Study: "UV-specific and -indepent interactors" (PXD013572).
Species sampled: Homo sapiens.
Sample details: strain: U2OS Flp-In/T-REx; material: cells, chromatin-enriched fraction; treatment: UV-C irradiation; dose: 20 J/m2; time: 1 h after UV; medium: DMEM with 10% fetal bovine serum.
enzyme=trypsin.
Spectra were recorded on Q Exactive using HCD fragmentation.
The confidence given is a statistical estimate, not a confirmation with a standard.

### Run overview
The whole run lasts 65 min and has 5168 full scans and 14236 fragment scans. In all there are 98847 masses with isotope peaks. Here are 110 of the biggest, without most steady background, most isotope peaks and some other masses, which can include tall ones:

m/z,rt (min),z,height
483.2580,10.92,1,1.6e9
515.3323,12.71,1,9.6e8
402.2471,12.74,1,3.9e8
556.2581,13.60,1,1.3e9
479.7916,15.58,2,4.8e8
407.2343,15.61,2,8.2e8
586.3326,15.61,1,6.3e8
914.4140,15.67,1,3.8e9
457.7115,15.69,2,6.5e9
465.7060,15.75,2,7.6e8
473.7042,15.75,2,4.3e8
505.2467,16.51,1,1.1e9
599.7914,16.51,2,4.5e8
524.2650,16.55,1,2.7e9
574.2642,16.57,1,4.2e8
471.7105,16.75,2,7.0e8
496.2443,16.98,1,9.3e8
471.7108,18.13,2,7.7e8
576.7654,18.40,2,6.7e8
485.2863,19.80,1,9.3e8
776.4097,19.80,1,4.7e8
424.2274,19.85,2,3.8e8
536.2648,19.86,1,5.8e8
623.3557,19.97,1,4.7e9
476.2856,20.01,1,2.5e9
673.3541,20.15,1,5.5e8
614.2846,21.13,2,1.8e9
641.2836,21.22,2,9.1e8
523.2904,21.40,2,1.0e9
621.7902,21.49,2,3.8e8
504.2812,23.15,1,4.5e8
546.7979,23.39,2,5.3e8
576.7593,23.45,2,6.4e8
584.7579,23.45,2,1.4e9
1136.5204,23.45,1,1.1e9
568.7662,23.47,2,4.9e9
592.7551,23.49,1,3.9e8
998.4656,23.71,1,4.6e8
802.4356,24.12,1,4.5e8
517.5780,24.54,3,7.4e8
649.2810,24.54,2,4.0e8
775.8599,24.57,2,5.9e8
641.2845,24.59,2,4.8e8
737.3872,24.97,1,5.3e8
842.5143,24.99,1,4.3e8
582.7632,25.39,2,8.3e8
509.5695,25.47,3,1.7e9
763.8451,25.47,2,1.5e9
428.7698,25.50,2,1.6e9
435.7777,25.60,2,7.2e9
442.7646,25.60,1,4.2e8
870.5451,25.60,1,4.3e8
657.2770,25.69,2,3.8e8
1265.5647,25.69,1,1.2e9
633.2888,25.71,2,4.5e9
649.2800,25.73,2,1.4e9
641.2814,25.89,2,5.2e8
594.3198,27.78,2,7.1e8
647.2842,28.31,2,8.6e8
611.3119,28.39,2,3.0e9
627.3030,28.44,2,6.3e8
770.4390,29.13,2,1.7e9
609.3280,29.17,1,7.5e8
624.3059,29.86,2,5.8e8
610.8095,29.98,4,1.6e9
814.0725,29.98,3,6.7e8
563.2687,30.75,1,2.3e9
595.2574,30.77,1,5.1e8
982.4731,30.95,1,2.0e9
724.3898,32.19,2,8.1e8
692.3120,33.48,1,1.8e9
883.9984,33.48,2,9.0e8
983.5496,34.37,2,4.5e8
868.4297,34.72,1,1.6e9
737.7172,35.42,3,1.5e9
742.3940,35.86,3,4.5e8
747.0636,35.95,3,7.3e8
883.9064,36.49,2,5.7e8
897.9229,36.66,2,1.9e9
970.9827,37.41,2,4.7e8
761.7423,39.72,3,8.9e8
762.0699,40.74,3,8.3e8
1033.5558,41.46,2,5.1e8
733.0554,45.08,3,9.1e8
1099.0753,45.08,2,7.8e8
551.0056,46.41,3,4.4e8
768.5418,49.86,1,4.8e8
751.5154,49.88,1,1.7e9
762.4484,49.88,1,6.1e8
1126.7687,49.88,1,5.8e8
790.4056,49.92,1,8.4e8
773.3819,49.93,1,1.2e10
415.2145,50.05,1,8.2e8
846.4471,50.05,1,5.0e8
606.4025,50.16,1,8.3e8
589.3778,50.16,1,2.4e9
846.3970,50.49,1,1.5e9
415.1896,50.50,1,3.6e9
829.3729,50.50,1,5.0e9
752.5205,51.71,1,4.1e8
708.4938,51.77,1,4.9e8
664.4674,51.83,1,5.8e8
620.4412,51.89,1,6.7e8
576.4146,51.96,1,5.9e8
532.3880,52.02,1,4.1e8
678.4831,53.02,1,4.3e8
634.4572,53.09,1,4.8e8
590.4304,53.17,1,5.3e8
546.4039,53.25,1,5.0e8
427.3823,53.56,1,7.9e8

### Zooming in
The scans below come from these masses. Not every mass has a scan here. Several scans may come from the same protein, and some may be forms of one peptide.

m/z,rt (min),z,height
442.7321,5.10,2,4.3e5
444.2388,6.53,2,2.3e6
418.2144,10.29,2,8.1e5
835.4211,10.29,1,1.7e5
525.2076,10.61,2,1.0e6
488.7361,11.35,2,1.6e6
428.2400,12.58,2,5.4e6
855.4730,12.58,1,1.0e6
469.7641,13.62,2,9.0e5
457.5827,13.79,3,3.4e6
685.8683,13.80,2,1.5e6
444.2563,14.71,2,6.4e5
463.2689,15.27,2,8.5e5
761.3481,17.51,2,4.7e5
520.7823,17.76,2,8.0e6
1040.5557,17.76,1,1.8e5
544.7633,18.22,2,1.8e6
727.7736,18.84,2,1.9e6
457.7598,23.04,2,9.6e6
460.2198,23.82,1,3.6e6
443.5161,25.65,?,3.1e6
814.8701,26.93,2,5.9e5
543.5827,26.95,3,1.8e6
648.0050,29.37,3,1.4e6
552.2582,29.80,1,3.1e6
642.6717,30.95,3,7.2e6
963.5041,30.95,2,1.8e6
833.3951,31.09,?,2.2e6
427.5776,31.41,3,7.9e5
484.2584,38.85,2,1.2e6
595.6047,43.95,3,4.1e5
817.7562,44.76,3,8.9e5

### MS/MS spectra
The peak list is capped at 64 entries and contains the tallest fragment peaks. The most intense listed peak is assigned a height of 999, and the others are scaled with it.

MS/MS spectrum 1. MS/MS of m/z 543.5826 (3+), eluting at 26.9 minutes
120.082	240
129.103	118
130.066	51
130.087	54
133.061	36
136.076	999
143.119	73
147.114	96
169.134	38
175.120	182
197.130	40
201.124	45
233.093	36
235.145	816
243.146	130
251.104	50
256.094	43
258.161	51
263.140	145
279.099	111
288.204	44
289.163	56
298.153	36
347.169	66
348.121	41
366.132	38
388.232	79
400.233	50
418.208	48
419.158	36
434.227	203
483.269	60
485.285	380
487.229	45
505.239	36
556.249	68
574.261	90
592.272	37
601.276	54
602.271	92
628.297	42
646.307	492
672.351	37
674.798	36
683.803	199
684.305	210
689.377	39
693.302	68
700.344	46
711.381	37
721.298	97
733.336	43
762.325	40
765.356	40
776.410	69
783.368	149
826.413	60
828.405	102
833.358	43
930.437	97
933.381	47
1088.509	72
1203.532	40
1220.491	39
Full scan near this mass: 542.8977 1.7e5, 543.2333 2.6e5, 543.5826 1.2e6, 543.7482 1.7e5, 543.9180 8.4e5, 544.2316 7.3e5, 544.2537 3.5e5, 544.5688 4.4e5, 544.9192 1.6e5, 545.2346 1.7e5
Fragment annotation: 136.076 imm(Y), 235.145 a2, 646.307 y6, 120.082 imm(F), 684.305 y12²⁺+i, 434.227 y4, 683.803 y12²⁺, 783.368 y7, 263.140 b2, 129.103 y1-H2O, 279.099 YD internal, 930.437 y8, 147.114 y1, 602.271 y11²⁺, 1088.509 y10, 130.087 y1-NH3, 251.104 YD-CO internal, 733.336 y13²⁺, 628.297 y6-H2O, 348.121 YDS-H2O internal, 765.356 y7-H2O, 1203.532 y11, 366.132 YDS internal, 674.798 y12-H2O²⁺
Interpretation: YVYDSAFHPDTGEK
Conf.: 99%
Competing matches: n/a
Protein: Sideroflexin-3 (SFXN3, Q9BWM7)

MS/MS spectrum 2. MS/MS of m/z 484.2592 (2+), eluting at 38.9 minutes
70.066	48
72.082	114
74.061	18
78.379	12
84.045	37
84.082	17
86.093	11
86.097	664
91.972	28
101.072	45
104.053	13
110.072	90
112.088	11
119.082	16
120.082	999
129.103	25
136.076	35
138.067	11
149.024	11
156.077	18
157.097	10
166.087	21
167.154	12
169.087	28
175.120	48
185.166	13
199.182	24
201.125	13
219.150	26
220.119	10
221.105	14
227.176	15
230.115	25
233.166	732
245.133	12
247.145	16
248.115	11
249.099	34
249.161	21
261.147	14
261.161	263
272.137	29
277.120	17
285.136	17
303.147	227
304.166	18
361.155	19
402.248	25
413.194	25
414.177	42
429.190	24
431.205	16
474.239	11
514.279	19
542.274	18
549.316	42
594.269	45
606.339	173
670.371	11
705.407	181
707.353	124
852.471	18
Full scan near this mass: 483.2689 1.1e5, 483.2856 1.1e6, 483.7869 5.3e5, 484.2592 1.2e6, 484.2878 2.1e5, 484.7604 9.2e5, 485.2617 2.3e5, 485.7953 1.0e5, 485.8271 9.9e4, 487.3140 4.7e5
Fragment annotation: 120.082 imm(F), 233.166 a2, 86.097 imm(L/I), 261.161 b2, 303.147 y2, 707.353 y5, 110.072 imm(H), 594.269 y4, 101.072 imm(Q), 414.177 y3-NH3, 84.045 imm(Q-NH3), 136.076 imm(Y), 413.194 y3-H2O, 429.190 YQH internal, 199.182 LL-CO internal, 166.087 y1, 542.274 LYQH internal, 285.136 y2-H2O, 431.205 y3, 227.176 LL internal
Interpretation: FLLYQHF
Conf.: 98%
Competing matches: n/a
Protein: S1 RNA-binding domain-containing protein 1 (SRBD1, Q8N5C6) (or a close relative)

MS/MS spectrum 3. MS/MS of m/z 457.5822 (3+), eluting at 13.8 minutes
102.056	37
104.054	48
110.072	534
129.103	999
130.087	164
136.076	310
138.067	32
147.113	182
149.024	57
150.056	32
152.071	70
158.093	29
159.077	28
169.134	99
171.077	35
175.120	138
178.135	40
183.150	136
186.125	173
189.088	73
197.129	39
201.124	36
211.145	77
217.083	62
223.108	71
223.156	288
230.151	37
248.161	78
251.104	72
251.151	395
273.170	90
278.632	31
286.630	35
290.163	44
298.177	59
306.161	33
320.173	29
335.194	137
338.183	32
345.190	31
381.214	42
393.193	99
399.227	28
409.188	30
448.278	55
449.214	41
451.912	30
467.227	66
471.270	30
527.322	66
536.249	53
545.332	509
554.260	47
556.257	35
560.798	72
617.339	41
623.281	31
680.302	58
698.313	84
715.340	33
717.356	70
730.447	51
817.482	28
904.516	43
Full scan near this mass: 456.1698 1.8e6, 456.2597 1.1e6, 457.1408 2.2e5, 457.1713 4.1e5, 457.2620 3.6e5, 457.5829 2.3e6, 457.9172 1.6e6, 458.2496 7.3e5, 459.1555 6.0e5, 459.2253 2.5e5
Fragment annotation: 129.103 y1-H2O, 110.072 imm(H), 545.332 y5, 251.151 b2, 223.156 a2, 147.113 y1, 186.125 GK internal, 130.087 y1-NH3, 335.194 y3, 183.150 PL-CO internal, 273.170 y5²⁺, 698.313 b7, 248.161 y2, 211.145 PL internal, 189.088 ST internal, 560.798 y11²⁺, 467.227 b4, 527.322 y5-H2O, 217.083 SE internal, 298.177 PLS internal, 680.302 b7-H2O, 448.278 y4, 536.249 b5-H2O, 730.447 y7, 554.260 b5, 904.516 y9, 617.339 y12²⁺, 449.214 b4-H2O, 230.151 y2-H2O, 102.056 imm(E), 201.124 LS internal, 171.077 ST-H2O internal, 338.183 b3, 623.281 b6-H2O, 345.190 y10³⁺, 451.912 precursor-NH3³⁺, 320.173 b3-H2O, 817.482 y8, 399.227 PLST internal
Interpretation: HLSESSGKPLSTK
Conf.: 99%
Competing matches: n/a
Protein: Mitotic interactor and substrate of PLK1 (MISP, Q8IVT2)

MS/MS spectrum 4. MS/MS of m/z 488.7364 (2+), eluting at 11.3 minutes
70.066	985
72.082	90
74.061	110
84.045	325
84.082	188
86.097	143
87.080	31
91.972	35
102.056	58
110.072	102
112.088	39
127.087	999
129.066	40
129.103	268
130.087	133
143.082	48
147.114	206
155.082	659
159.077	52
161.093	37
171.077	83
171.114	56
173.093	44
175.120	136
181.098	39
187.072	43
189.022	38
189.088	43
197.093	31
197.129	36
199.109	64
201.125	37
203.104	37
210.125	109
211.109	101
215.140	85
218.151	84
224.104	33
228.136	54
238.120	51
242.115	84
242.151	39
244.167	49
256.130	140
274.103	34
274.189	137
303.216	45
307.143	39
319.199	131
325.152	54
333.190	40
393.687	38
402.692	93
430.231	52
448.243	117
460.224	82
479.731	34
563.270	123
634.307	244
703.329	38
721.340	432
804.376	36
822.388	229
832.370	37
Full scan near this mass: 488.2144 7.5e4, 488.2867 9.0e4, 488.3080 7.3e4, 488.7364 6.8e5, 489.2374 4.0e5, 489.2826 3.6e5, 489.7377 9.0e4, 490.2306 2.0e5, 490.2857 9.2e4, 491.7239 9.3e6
Fragment annotation: 127.087 a2, 70.066 imm(P), 155.082 b2, 721.340 y7, 84.045 imm(E-H2O), 129.103 y1-H2O, 634.307 y6, 822.388 y8, 147.114 y1, 84.082 imm(K-NH3), 256.130 b3, 130.087 y1-NH3, 319.199 y3, 563.270 y5, 448.243 y4, 74.061 imm(T), 402.692 y8-H2O²⁺, 218.151 y2, 171.077 TS-H2O internal, 460.224 y9²⁺, 199.109 PT internal, 102.056 imm(E), 171.114 PT-CO internal, 228.136 a3, 325.152 b4-H2O, 159.077 SA internal, 430.231 y4-H2O, 238.120 b3-H2O, 173.093 TA internal, 189.088 TS internal, 187.072 AD internal, 181.098 PT-H2O internal, 703.329 y7-H2O, 161.093 TS-CO internal, 201.125 y2-NH3, 804.376 y8-H2O, 479.731 precursor-H2O²⁺, 274.103 SAD internal
Interpretation: GPTSADETAK
Conf.: 99%
Competing matches: n/a
Protein: tRNA (guanine(27)-N(2))-dimethyltransferase (TRMT1L, Q7Z2T5)

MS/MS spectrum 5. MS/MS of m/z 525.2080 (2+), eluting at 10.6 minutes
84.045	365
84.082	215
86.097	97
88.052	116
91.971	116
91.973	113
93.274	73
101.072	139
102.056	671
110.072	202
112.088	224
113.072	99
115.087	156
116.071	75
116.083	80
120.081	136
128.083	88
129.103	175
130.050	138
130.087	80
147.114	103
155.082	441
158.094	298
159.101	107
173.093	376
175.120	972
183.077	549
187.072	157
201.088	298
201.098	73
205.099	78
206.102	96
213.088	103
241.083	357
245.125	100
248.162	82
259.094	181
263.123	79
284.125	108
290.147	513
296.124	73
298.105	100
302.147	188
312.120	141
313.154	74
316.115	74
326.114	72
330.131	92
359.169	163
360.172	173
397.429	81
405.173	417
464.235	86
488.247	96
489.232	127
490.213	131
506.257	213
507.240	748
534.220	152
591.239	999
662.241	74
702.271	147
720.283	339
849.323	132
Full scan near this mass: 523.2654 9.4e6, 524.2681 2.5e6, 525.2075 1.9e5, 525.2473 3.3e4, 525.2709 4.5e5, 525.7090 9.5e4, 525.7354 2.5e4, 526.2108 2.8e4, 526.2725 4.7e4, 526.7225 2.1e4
Fragment annotation: 591.239 y5, 175.120 y1, 102.056 a1, 183.077 b2-H2O, 290.147 y2, 405.173 y3, 173.093 a2, 84.045 imm(E-H2O), 241.083 EE-H2O internal, 720.283 y6, 158.094 y1-NH3, 201.088 b2, 112.088 imm(R-NH3), 259.094 EE internal, 187.072 EG internal, 534.220 y4, 702.271 y6-H2O, 312.120 b3-H2O, 849.323 y7, 298.105 EEG-H2O internal, 330.131 b3, 316.115 EEG internal, 296.124 y5²⁺
Interpretation: EAEEGEDDR
Conf.: 99%
Competing matches: n/a
Protein: Heterogeneous nuclear ribonucleoproteins C1/C2 (HNRNPC, P07910) (or a close relative)

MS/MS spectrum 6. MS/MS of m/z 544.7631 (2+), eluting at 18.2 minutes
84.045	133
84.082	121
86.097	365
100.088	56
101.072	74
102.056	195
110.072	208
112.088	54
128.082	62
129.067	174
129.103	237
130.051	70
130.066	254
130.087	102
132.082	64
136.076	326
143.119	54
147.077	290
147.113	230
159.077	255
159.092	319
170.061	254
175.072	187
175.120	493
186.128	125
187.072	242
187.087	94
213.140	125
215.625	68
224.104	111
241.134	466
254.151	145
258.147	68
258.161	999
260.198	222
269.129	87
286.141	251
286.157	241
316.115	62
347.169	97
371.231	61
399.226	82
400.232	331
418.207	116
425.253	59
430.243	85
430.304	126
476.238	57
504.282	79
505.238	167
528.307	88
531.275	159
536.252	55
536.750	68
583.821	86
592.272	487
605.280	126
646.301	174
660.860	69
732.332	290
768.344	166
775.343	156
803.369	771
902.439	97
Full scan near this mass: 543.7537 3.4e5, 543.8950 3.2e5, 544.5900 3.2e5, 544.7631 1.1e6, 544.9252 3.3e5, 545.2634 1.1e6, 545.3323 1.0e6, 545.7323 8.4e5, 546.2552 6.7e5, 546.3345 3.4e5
Fragment annotation: 258.161 a2, 803.369 y6, 159.092 imm(W), 286.157 b2, 129.103 y1-H2O, 147.113 y1, 102.056 imm(E), 84.045 imm(E-H2O), 84.082 imm(K-NH3), 130.087 y1-NH3, 902.439 y7, 430.243 y3, 536.750 precursor-NH3²⁺+i, 536.252 precursor-NH3²⁺
Interpretation: WVDEEWPK
Conf.: 95%
Competing matches: n/a
Protein: Ectodysplasin-A receptor-associated adapter protein (EDARADD, Q8WWZ3)

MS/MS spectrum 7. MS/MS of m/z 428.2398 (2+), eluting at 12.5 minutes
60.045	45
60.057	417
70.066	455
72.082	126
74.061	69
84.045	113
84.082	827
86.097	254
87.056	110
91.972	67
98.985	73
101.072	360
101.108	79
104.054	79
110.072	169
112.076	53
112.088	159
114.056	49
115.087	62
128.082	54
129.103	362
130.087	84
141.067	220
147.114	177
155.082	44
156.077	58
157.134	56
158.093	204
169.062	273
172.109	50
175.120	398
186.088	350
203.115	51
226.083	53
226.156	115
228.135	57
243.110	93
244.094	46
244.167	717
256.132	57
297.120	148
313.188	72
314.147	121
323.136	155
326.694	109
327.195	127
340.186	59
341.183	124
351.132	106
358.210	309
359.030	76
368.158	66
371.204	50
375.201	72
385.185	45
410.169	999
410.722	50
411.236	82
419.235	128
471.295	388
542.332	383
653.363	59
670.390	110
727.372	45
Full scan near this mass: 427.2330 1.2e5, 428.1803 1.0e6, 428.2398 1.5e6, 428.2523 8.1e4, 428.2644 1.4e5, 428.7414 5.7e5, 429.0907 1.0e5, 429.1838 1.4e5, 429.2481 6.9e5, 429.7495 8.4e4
Fragment annotation: 84.082 imm(K-NH3), 244.167 y2, 70.066 imm(P), 471.295 y4, 542.332 y5, 129.103 y1-H2O, 101.072 imm(Q), 186.088 b2, 358.210 y3, 169.062 b2-NH3, 86.097 imm(L/I), 158.093 a2, 147.114 y1, 297.120 b3-NH3, 419.235 precursor-H2O²⁺, 341.183 y3-NH3, 314.147 b3, 226.156 y2-H2O, 84.045 imm(Q-NH3), 87.056 imm(N), 670.390 y6, 243.110 NQ internal, 130.087 y1-NH3, 101.108 imm(K), 313.188 QAI internal, 368.158 b4-NH3, 653.363 y6-NH3, 228.135 IN internal, 385.185 b4
Interpretation: ANQAINPK
Conf.: 99%
Competing matches: n/a
Protein: Probable ATP-dependent RNA helicase DDX5 (DDX5, P17844) (or a close relative)

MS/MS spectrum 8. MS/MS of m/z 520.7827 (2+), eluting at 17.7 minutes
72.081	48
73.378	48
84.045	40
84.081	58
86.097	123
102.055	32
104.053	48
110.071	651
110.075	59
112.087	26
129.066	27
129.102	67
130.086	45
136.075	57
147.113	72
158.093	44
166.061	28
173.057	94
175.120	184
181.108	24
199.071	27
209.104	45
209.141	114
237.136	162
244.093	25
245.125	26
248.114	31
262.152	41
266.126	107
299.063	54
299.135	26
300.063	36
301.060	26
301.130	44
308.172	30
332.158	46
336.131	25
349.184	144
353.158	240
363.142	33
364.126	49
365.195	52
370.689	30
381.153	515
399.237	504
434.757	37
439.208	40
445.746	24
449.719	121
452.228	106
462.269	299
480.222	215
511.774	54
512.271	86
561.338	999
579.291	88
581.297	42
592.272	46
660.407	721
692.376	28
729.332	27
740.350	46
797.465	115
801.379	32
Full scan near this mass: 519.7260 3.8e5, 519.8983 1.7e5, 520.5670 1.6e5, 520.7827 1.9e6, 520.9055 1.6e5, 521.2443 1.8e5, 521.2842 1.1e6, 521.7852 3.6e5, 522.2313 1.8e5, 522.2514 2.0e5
Fragment annotation: 561.338 y5, 660.407 y6, 110.071 imm(H), 381.153 b4, 399.237 y7²⁺, 462.269 y4, 353.158 a4, 480.222 b5, 175.120 y1, 237.136 HV internal, 349.184 y3, 86.097 imm(L/I), 797.465 y7, 209.141 HV-CO internal, 266.126 GAH internal, 452.228 a5, 173.057 b2, 579.291 b6, 512.271 precursor-NH3²⁺, 511.774 precursor-H2O²⁺, 365.195 GAHV internal, 72.081 imm(V), 332.158 y3-NH3, 209.104 AH internal, 158.093 y1-NH3, 262.152 y2, 434.757 y8²⁺, 363.142 b4-H2O, 308.172 AHV internal, 692.376 b7, 129.066 GA internal, 245.125 y2-NH3, 112.087 imm(R-NH3), 244.093 b3, 181.108 AH-CO internal
Interpretation: DGAHVVISSR
Conf.: 99%
Competing matches: n/a
Protein: Dehydrogenase/reductase SDR family member 2, mitochondrial (DHRS2, Q13268)

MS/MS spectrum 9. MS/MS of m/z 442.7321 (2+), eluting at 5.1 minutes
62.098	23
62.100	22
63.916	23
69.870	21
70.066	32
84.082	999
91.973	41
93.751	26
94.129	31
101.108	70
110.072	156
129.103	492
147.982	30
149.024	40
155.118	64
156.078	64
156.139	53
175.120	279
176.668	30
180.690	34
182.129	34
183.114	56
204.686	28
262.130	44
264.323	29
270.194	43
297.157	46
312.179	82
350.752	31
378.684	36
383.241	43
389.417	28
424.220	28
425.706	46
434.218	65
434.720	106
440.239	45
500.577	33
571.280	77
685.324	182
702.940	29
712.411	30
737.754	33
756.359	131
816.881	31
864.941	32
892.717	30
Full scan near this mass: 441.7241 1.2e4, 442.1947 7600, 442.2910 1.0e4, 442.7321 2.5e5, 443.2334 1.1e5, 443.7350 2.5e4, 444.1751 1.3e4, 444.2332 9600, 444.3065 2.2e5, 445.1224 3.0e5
Fragment annotation: 84.082 imm(K-NH3), 175.120 y1, 685.324 y5, 110.072 imm(H), 756.359 y6, 312.179 y2, 571.280 y4, 101.108 a1, 434.218 precursor-NH3²⁺, 183.114 b2-NH3, 297.157 b3-NH3, 440.239 y3, 378.684 y6²⁺, 182.129 b2-H2O
Interpretation: KANMQHR
Conf.: 99%
Competing matches: n/a
Protein: Heterogeneous nuclear ribonucleoprotein H (HNRNPH1, P31943) (or a close relative)

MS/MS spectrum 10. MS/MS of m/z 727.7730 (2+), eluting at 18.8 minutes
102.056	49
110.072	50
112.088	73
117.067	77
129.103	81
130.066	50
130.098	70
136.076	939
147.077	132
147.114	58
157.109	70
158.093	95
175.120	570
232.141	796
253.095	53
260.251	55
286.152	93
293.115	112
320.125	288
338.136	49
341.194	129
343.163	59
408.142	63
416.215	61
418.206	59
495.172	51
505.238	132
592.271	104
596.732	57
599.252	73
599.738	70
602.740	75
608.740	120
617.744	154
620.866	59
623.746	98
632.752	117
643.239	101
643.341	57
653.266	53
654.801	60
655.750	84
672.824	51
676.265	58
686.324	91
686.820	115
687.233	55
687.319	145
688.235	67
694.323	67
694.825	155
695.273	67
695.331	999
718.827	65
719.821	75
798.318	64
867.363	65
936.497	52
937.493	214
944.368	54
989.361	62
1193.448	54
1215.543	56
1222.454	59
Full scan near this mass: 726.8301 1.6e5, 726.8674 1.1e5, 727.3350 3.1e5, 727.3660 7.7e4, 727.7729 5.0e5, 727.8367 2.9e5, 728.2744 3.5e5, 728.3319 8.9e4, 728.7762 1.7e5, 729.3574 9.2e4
Fragment annotation: no ion series assigned
Interpretation: no confident match

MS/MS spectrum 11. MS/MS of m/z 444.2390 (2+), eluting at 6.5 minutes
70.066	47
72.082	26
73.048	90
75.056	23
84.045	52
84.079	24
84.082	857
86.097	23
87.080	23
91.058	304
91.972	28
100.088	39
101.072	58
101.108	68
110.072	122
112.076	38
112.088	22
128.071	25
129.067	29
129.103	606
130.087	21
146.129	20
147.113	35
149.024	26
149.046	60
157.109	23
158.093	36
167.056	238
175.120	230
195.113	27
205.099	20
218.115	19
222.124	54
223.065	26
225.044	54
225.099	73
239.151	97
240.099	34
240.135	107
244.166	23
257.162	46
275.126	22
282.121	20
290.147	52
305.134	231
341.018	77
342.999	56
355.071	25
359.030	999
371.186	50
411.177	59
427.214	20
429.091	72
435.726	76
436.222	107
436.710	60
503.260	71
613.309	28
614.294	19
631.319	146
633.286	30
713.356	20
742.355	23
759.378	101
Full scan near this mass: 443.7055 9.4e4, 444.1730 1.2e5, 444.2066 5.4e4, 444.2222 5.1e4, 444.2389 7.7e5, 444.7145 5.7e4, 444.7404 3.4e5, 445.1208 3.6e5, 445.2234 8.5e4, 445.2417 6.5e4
Fragment annotation: 84.082 imm(K-NH3), 175.120 y1, 631.319 y5, 240.135 b2-NH3, 759.378 y6, 239.151 b2-H2O, 435.726 precursor-NH3²⁺, 503.260 y4, 101.108 a1, 101.072 imm(Q), 290.147 y2, 84.045 imm(Q-NH3), 371.186 y6-H2O²⁺, 257.162 b2, 158.093 y1-NH3, 613.309 y5-H2O, 72.082 imm(V), 742.355 y6-NH3, 157.109 y1-H2O, 112.088 imm(R-NH3), 713.356 b6, 614.294 y5-NH3
Interpretation: KQQNVDR
Conf.: 99%
Competing matches: n/a
Protein: Dehydrogenase/reductase SDR family member 2, mitochondrial (DHRS2, Q13268)

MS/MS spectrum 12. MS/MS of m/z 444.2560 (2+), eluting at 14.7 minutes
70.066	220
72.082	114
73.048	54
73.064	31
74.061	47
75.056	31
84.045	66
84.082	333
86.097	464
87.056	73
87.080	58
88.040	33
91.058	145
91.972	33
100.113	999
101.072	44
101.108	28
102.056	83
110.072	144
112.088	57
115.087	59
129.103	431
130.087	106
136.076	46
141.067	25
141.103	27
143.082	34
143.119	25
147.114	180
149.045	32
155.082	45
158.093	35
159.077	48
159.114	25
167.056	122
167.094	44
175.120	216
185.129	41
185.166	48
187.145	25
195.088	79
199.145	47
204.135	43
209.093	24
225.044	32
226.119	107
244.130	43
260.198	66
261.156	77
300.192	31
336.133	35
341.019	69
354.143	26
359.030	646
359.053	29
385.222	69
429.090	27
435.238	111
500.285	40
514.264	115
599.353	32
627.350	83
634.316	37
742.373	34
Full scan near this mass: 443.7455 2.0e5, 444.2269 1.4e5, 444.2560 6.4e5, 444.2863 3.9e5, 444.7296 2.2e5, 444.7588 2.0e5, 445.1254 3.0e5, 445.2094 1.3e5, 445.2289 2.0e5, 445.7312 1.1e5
Fragment annotation: 86.097 imm(L/I), 129.103 y1-H2O, 84.082 imm(K-NH3), 147.114 y1, 514.264 b4, 130.087 y1-NH3, 627.350 b5, 102.056 imm(E), 261.156 y2, 87.056 imm(N), 385.222 b3, 84.045 imm(E-H2O), 112.088 imm(R-NH3), 244.130 y2-NH3, 88.040 imm(D), 599.353 a5, 101.108 imm(K)
Interpretation: RIDEINK
Conf.: 60%
Competing matches: anything else (confidence 40%)

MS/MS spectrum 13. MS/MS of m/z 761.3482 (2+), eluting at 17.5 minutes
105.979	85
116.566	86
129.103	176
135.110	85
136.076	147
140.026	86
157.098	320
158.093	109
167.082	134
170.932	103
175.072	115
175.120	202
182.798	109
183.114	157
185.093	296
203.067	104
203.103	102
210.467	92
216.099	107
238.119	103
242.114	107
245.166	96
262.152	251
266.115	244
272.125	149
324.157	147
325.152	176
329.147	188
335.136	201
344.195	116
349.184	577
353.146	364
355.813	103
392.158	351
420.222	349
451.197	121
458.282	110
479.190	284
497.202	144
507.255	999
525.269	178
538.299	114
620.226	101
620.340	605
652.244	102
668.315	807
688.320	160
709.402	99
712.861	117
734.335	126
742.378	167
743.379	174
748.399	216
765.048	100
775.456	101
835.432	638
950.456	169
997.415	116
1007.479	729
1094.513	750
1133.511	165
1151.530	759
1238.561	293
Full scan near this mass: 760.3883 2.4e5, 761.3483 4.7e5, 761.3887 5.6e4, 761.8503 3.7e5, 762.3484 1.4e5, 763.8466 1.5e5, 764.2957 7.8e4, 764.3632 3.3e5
Fragment annotation: 507.255 y5, 668.315 y14²⁺, 1151.530 y12, 1094.513 y11, 1007.479 y10, 835.432 y8, 620.340 y6, 349.184 y3, 353.146 b4-H2O, 420.222 y4, 157.098 PS-CO internal, 185.093 PS internal, 1238.561 y13, 262.152 y2, 266.115 b3-H2O, 748.399 y7, 175.120 y1, 329.147 PSGS internal, 950.456 y9, 497.202 b6-H2O, 167.082 PS-H2O internal, 175.072 SS internal, 158.093 y1-NH3, 242.114 GPS internal, 216.099 SQ internal, 203.067 DS internal
Interpretation: EGPSGSGDSQLSASSR
Conf.: 99%
Competing matches: n/a
Protein: General transcription factor 3C polypeptide 1 (GTF3C1, Q12789)

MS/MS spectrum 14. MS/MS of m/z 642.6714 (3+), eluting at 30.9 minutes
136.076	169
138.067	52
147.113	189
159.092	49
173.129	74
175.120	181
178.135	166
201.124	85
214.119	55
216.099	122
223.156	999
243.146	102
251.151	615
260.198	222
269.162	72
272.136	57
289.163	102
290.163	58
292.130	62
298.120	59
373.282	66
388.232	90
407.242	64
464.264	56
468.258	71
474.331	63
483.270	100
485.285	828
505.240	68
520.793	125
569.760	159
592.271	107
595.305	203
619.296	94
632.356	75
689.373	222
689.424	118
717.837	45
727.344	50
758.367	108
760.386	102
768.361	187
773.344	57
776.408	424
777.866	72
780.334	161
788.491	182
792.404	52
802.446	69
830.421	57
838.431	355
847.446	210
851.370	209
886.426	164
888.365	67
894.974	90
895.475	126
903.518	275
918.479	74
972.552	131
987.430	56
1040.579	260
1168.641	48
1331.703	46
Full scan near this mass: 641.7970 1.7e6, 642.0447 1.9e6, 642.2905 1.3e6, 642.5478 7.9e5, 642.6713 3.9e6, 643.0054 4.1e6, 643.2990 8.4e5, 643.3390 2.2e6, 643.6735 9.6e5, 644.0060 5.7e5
Fragment annotation: 223.156 a2, 251.151 b2, 838.431 y15²⁺, 903.518 y8, 1040.579 y9, 260.198 y2, 595.305 b6, 147.113 y1, 768.361 b14-H2O²⁺, 788.491 y7, 136.076 imm(Y), 886.426 b8, 569.760 b10²⁺, 895.475 y16²⁺+i, 520.793 y9²⁺, 216.099 SQ internal, 689.424 y6, 758.367 b7, 760.386 y13²⁺, 619.296 b11²⁺, 894.974 y16²⁺, 373.282 y3, 407.242 b4, 474.331 y4, 292.130 YQ internal, 290.163 b3-H2O, 464.264 b5, 214.119 GVG internal, 1168.641 y10, 1331.703 y11, 717.837 b13-H2O²⁺
Interpretation: HIGVGMYQHDVSQTLLK
Conf.: 99%
Competing matches: n/a
Protein: S1 RNA-binding domain-containing protein 1 (SRBD1, Q8N5C6)

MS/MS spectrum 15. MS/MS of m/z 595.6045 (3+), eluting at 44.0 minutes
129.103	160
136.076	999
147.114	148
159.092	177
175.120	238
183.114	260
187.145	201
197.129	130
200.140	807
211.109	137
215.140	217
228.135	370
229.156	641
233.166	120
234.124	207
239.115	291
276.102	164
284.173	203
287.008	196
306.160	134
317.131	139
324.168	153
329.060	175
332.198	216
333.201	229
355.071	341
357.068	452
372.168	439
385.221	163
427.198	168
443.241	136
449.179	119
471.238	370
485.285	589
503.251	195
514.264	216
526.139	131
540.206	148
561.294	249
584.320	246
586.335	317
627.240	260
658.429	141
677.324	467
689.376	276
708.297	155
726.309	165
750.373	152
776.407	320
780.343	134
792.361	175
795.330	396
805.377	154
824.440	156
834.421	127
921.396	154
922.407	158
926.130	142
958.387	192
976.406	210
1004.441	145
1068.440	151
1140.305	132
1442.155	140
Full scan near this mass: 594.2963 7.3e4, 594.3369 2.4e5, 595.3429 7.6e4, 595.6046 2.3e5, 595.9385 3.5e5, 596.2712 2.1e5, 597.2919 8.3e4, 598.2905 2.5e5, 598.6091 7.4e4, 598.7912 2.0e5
Fragment annotation: 136.076 imm(Y), 200.140 a2, 677.324 y5, 228.135 b2, 514.264 y4, 976.406 b8-NH3, 284.173 y2, 792.361 y6, 385.221 y3, 129.103 y1-H2O, 921.396 y7, 1068.440 y8, 147.114 y1, 1004.441 y8-CH4SO, 211.109 b2-NH3
Interpretation: NLM[+15.9949]QTLM[+15.9949]EDYETHK
Conf.: 99%
Competing matches: n/a
Protein: PALM2-AKAP2 fusion protein (PALM2AKAP2, Q9Y2D5)

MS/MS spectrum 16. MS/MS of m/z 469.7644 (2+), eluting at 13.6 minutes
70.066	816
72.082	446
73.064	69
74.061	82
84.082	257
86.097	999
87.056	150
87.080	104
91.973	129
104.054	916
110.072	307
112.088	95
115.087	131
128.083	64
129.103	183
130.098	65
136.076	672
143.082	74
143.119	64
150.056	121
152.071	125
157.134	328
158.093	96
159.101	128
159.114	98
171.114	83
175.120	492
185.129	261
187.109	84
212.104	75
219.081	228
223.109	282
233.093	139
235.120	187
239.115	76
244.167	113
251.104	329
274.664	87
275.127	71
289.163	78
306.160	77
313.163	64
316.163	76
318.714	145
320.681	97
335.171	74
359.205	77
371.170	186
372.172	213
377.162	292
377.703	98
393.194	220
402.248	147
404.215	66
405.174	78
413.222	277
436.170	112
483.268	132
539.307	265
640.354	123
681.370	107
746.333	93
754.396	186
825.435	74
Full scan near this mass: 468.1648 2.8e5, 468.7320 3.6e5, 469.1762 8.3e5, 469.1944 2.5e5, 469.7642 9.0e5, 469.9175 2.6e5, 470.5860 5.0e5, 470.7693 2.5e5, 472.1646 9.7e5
Fragment annotation: 86.097 imm(L/I), 175.120 y1, 157.134 a2, 110.072 imm(H), 413.222 y7²⁺, 539.307 y4, 185.129 b2, 754.396 y6, 87.056 imm(N), 402.248 y3, 640.354 y5, 377.703 y6²⁺, 320.681 y5²⁺, 158.093 y1-NH3, 112.088 imm(R-NH3), 74.061 imm(T), 289.163 y2, 825.435 y7, 404.215 y7-H2O²⁺
Interpretation: IANTHLNR
Conf.: 99%
Competing matches: n/a
Protein: Kinesin-like protein KIF23 (KIF23, Q02241)

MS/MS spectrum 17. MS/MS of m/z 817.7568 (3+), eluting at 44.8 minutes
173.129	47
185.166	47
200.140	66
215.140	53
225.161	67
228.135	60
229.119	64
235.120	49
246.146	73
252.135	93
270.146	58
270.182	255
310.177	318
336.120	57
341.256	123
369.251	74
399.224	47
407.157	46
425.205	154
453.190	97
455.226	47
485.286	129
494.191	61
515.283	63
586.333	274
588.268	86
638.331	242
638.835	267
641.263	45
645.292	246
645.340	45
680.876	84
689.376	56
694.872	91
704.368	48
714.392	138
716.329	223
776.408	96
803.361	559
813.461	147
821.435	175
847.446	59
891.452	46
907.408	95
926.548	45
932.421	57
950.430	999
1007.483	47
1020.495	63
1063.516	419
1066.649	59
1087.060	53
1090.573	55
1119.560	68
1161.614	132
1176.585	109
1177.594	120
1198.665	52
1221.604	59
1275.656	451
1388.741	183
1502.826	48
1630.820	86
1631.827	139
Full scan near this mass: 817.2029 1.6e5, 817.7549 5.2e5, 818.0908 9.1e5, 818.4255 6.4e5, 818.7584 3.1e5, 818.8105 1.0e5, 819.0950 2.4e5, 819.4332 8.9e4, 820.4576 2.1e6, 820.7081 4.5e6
Fragment annotation: 950.430 y8, 803.361 y7, 1275.656 b12, 1063.516 y9, 310.177 y2, 638.835 b12²⁺+i, 270.182 b3, 645.292 y5, 638.331 b12²⁺, 716.329 y6, 1388.741 b13, 821.435 b7, 425.205 y3, 1631.827 y15+i, 1161.614 b11, 341.256 a4, 453.190 EWH internal, 252.135 PTA-H2O internal, 694.872 b13²⁺, 588.268 y4, 1630.820 y15, 369.251 b4, 200.140 NI-CO internal, 229.119 VE internal, 228.135 NI internal, 270.146 PTA internal, 932.421 y8-H2O, 336.120 GYD internal, 1090.573 b10, 235.120 HP internal, 455.226 PTAAN internal, 399.224 GLVE internal, 407.157 AGYD internal
Interpretation: VGLVEWHPTAANILFSAGYDYK
Conf.: 99%
Competing matches: n/a
Protein: Coronin-2A (CORO2A, Q92828)

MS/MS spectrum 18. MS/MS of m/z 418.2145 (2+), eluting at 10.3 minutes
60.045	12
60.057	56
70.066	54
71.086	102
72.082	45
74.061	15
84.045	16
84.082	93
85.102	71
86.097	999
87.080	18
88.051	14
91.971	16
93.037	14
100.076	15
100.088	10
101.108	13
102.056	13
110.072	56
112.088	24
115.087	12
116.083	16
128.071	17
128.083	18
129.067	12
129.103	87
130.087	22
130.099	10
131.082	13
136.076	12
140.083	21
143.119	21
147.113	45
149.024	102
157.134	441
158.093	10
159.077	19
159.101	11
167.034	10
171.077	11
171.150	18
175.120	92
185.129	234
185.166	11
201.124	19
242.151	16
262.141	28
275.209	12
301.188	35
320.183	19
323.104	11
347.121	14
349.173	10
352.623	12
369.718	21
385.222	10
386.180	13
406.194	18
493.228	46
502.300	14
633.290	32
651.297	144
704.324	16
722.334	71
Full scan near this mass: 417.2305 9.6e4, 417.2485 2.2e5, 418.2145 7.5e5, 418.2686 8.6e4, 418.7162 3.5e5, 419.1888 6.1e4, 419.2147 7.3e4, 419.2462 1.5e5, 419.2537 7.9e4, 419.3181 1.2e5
Fragment annotation: 86.097 imm(L/I), 157.134 a2, 185.129 b2, 651.297 y7, 84.082 imm(K-NH3), 129.103 y1-H2O, 722.334 y8, 493.228 y5, 147.113 y1, 633.290 y7-H2O, 262.141 y2, 130.087 y1-NH3, 159.077 GT internal, 406.194 y4, 242.151 b3, 704.324 y8-H2O, 74.061 imm(T), 347.121 SGSD internal, 101.108 imm(K), 131.082 GT-CO internal, 129.067 AG internal, 60.045 imm(S), 349.173 y3
Interpretation: LAGTSGSDK
Conf.: 99%
Competing matches: n/a
Protein: Thymocyte nuclear protein 1 (THYN1, Q9P016)

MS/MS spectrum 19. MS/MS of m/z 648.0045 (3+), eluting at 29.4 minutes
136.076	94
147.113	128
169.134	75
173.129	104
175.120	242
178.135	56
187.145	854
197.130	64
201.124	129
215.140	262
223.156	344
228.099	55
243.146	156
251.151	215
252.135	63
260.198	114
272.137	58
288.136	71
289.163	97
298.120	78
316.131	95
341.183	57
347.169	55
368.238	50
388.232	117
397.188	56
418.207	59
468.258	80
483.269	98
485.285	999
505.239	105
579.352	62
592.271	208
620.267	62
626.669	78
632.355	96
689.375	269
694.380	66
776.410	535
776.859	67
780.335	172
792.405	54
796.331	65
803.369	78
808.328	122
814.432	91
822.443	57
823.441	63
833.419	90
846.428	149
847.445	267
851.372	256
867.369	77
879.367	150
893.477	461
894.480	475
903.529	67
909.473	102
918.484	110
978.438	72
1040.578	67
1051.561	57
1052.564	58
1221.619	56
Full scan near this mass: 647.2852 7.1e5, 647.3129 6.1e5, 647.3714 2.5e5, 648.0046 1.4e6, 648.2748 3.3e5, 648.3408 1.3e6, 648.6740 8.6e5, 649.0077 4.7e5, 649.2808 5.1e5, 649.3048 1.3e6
Relative to scan 14, this peptide measures about 16.00 Da heavier. Recurring here: scan 14's b2, y1, y2 and y9. Shifted by that mass, divided by the ion's charge: that scan's y15²⁺ to 846.428.
Fragment annotation: 187.145 y3²⁺, 223.156 a2, 251.151 b2, 846.428 y15²⁺, 147.113 y1, 260.198 y2, 136.076 imm(Y), 814.432 y15-CH4SO²⁺, 626.669 precursor-CH4SO³⁺, 1040.578 y9
Interpretation: HIGVGM[+15.9949]YQHDVSQTLLK
Conf.: 90%
Competing matches: n/a
Protein: S1 RNA-binding domain-containing protein 1 (SRBD1, Q8N5C6)

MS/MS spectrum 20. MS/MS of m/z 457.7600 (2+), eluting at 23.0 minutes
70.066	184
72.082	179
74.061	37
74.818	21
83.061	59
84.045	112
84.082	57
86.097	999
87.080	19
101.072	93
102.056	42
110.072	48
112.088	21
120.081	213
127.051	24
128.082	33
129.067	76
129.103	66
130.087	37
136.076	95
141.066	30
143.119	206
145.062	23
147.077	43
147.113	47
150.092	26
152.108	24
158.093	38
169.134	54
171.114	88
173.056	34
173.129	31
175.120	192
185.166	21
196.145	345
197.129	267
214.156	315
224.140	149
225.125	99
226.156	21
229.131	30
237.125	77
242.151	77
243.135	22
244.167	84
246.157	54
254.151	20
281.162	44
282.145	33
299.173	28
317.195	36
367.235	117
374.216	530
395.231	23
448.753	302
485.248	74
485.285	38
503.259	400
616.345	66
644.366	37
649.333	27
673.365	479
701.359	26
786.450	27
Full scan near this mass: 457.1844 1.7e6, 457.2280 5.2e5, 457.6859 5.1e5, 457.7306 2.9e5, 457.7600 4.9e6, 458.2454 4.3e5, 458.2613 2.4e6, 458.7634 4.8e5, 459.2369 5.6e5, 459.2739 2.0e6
Fragment annotation: 86.097 imm(L/I), 374.216 y4, 673.365 y7, 503.259 y5, 214.156 a2, 448.753 precursor-H2O²⁺, 143.119 LG-CO internal, 175.120 y1, 224.140 b2-H2O, 84.045 imm(E-H2O), 225.125 b2-NH3, 101.072 a1, 171.114 LG internal, 242.151 b2, 129.067 GA internal, 485.248 y5-H2O, 616.345 y6, 246.157 y2, 281.162 b3-H2O, 102.056 imm(E), 158.093 y1-NH3, 317.195 y3, 282.145 b3-NH3, 229.131 y2-NH3, 299.173 b3, 786.450 y8, 395.231 b4-NH3, 243.135 LE internal, 112.088 imm(R-NH3)
Interpretation: QLGLEGAAR
Conf.: 99%
Competing matches: n/a
Protein: S1 RNA-binding domain-containing protein 1 (SRBD1, Q8N5C6)

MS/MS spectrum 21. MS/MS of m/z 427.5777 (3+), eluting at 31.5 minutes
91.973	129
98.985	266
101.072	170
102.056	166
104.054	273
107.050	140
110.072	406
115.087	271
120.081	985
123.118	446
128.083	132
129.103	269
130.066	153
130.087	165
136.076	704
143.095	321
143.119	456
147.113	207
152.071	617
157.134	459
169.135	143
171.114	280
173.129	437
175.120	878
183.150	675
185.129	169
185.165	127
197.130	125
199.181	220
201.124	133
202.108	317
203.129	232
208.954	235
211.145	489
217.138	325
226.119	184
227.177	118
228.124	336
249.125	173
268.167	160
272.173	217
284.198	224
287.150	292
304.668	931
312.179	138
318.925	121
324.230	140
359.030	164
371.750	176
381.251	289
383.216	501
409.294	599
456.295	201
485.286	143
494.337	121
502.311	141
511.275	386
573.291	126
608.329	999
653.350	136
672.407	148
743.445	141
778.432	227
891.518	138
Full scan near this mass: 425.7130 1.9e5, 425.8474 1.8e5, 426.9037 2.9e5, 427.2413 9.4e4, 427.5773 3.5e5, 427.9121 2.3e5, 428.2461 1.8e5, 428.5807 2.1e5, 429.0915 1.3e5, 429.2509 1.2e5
Fragment annotation: 608.329 y5, 304.668 y5²⁺, 175.120 y1, 136.076 imm(Y), 383.216 y3, 110.072 imm(H), 511.275 y4, 381.251 LGIP internal, 778.432 y7, 284.198 ILG internal, 249.125 a2, 101.072 imm(Q), 268.167 GIP internal, 312.179 y2, 891.518 y8
Interpretation: YP[+15.9949]ILGIPQAHR
Conf.: 70%
Competing matches: anything else (confidence 30%)
Protein: Mitotic interactor and substrate of PLK1 (MISP, Q8IVT2), if the peptide is right

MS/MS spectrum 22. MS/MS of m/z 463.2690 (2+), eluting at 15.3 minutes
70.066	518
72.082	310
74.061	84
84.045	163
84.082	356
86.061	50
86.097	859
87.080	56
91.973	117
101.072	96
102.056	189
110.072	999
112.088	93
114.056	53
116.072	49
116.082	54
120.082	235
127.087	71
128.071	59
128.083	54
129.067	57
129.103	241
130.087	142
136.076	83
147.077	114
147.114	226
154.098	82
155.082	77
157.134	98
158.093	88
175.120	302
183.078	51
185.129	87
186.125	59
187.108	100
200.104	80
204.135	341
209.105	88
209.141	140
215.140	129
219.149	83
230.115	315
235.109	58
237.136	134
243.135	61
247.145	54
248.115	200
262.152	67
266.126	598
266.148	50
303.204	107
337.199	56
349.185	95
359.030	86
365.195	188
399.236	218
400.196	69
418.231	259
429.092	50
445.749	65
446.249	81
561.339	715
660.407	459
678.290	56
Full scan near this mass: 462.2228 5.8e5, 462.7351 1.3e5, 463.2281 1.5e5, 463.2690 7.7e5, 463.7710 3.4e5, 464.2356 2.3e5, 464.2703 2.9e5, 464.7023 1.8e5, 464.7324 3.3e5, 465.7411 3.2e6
Relative to scan 8, the neutral mass is about 115.03 Da lighter. Recurring here: scan 8's y1, y2, y3, y5, y6 and y7²⁺. Moved by the same mass: that scan's b3 to 129.067 (b2 here), b4 to 266.126 (b3 here), b5 to 365.195 (b4 here).
Fragment annotation: 110.072 imm(H), 86.097 imm(L/I), 561.339 y5, 266.126 b3, 660.407 y6, 72.082 imm(V), 175.120 y1, 399.236 y7²⁺, 248.115 b3-H2O, 365.195 b4, 209.141 HV-CO internal, 237.136 HV internal, 101.072 a2, 349.185 y3, 112.088 imm(R-NH3), 209.105 AH internal, 158.093 y1-NH3, 446.249 b5-H2O, 262.152 y2, 129.067 b2, 337.199 a4
Interpretation: GAHVVISSR
Conf.: 99%
Competing matches: n/a
Protein: Dehydrogenase/reductase SDR family member 2, mitochondrial (DHRS2, Q13268)

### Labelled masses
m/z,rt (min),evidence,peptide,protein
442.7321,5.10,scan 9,KANMQHR,HNRNPH1 (or a close relative)
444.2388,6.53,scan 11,KQQNVDR,DHRS2
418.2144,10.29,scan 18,LAGTSGSDK,THYN1
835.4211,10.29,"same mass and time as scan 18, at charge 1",LAGTSGSDK,THYN1
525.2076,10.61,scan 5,EAEEGEDDR,HNRNPC (or a close relative)
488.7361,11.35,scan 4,GPTSADETAK,TRMT1L
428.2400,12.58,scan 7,ANQAINPK,DDX5 (or a close relative)
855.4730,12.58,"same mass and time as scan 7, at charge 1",ANQAINPK,DDX5 (or a close relative)
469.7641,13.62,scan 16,IANTHLNR,KIF23
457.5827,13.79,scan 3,HLSESSGKPLSTK,MISP
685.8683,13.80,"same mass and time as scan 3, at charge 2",HLSESSGKPLSTK,MISP
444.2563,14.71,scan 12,RIDEINK (uncertain),-
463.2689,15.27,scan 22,GAHVVISSR,DHRS2
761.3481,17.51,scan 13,EGPSGSGDSQLSASSR,GTF3C1
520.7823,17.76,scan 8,DGAHVVISSR,DHRS2
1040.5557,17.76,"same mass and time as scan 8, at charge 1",DGAHVVISSR,DHRS2
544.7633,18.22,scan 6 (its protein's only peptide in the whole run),WVDEEWPK,EDARADD (rests on one peptide)
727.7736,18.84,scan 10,unknown,-
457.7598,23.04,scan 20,QLGLEGAAR,SRBD1
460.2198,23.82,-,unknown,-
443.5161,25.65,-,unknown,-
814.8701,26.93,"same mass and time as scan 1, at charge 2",YVYDSAFHPDTGEK,SFXN3
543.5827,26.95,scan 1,YVYDSAFHPDTGEK,SFXN3
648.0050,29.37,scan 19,HIGVGM[+15.9949]YQHDVSQTLLK,SRBD1
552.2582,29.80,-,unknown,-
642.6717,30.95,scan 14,HIGVGMYQHDVSQTLLK,SRBD1
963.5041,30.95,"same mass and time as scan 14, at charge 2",HIGVGMYQHDVSQTLLK,SRBD1
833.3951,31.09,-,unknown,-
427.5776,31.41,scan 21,YP[+15.9949]ILGIPQAHR (uncertain),"MISP, if the peptide is right"
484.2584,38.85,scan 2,FLLYQHF,SRBD1 (or a close relative)
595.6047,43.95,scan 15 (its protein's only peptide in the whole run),NLM[+15.9949]QTLM[+15.9949]EDYETHK,PALM2AKAP2 (rests on one peptide)
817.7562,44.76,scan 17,VGLVEWHPTAANILFSAGYDYK,CORO2A

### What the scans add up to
- Scans 2, 14, 19 and 20: 3 peptides of S1 RNA-binding domain-containing protein 1 (SRBD1, Q8N5C6). These scans cover residues 329-337, 418-424 and 676-692 of its 995 residues. 1 of the peptides could also come from a close relative.
- Scans 8, 11 and 22: 3 peptides of Dehydrogenase/reductase SDR family member 2, mitochondrial (DHRS2, Q13268). These scans cover residues 59-75 of its 280 residues.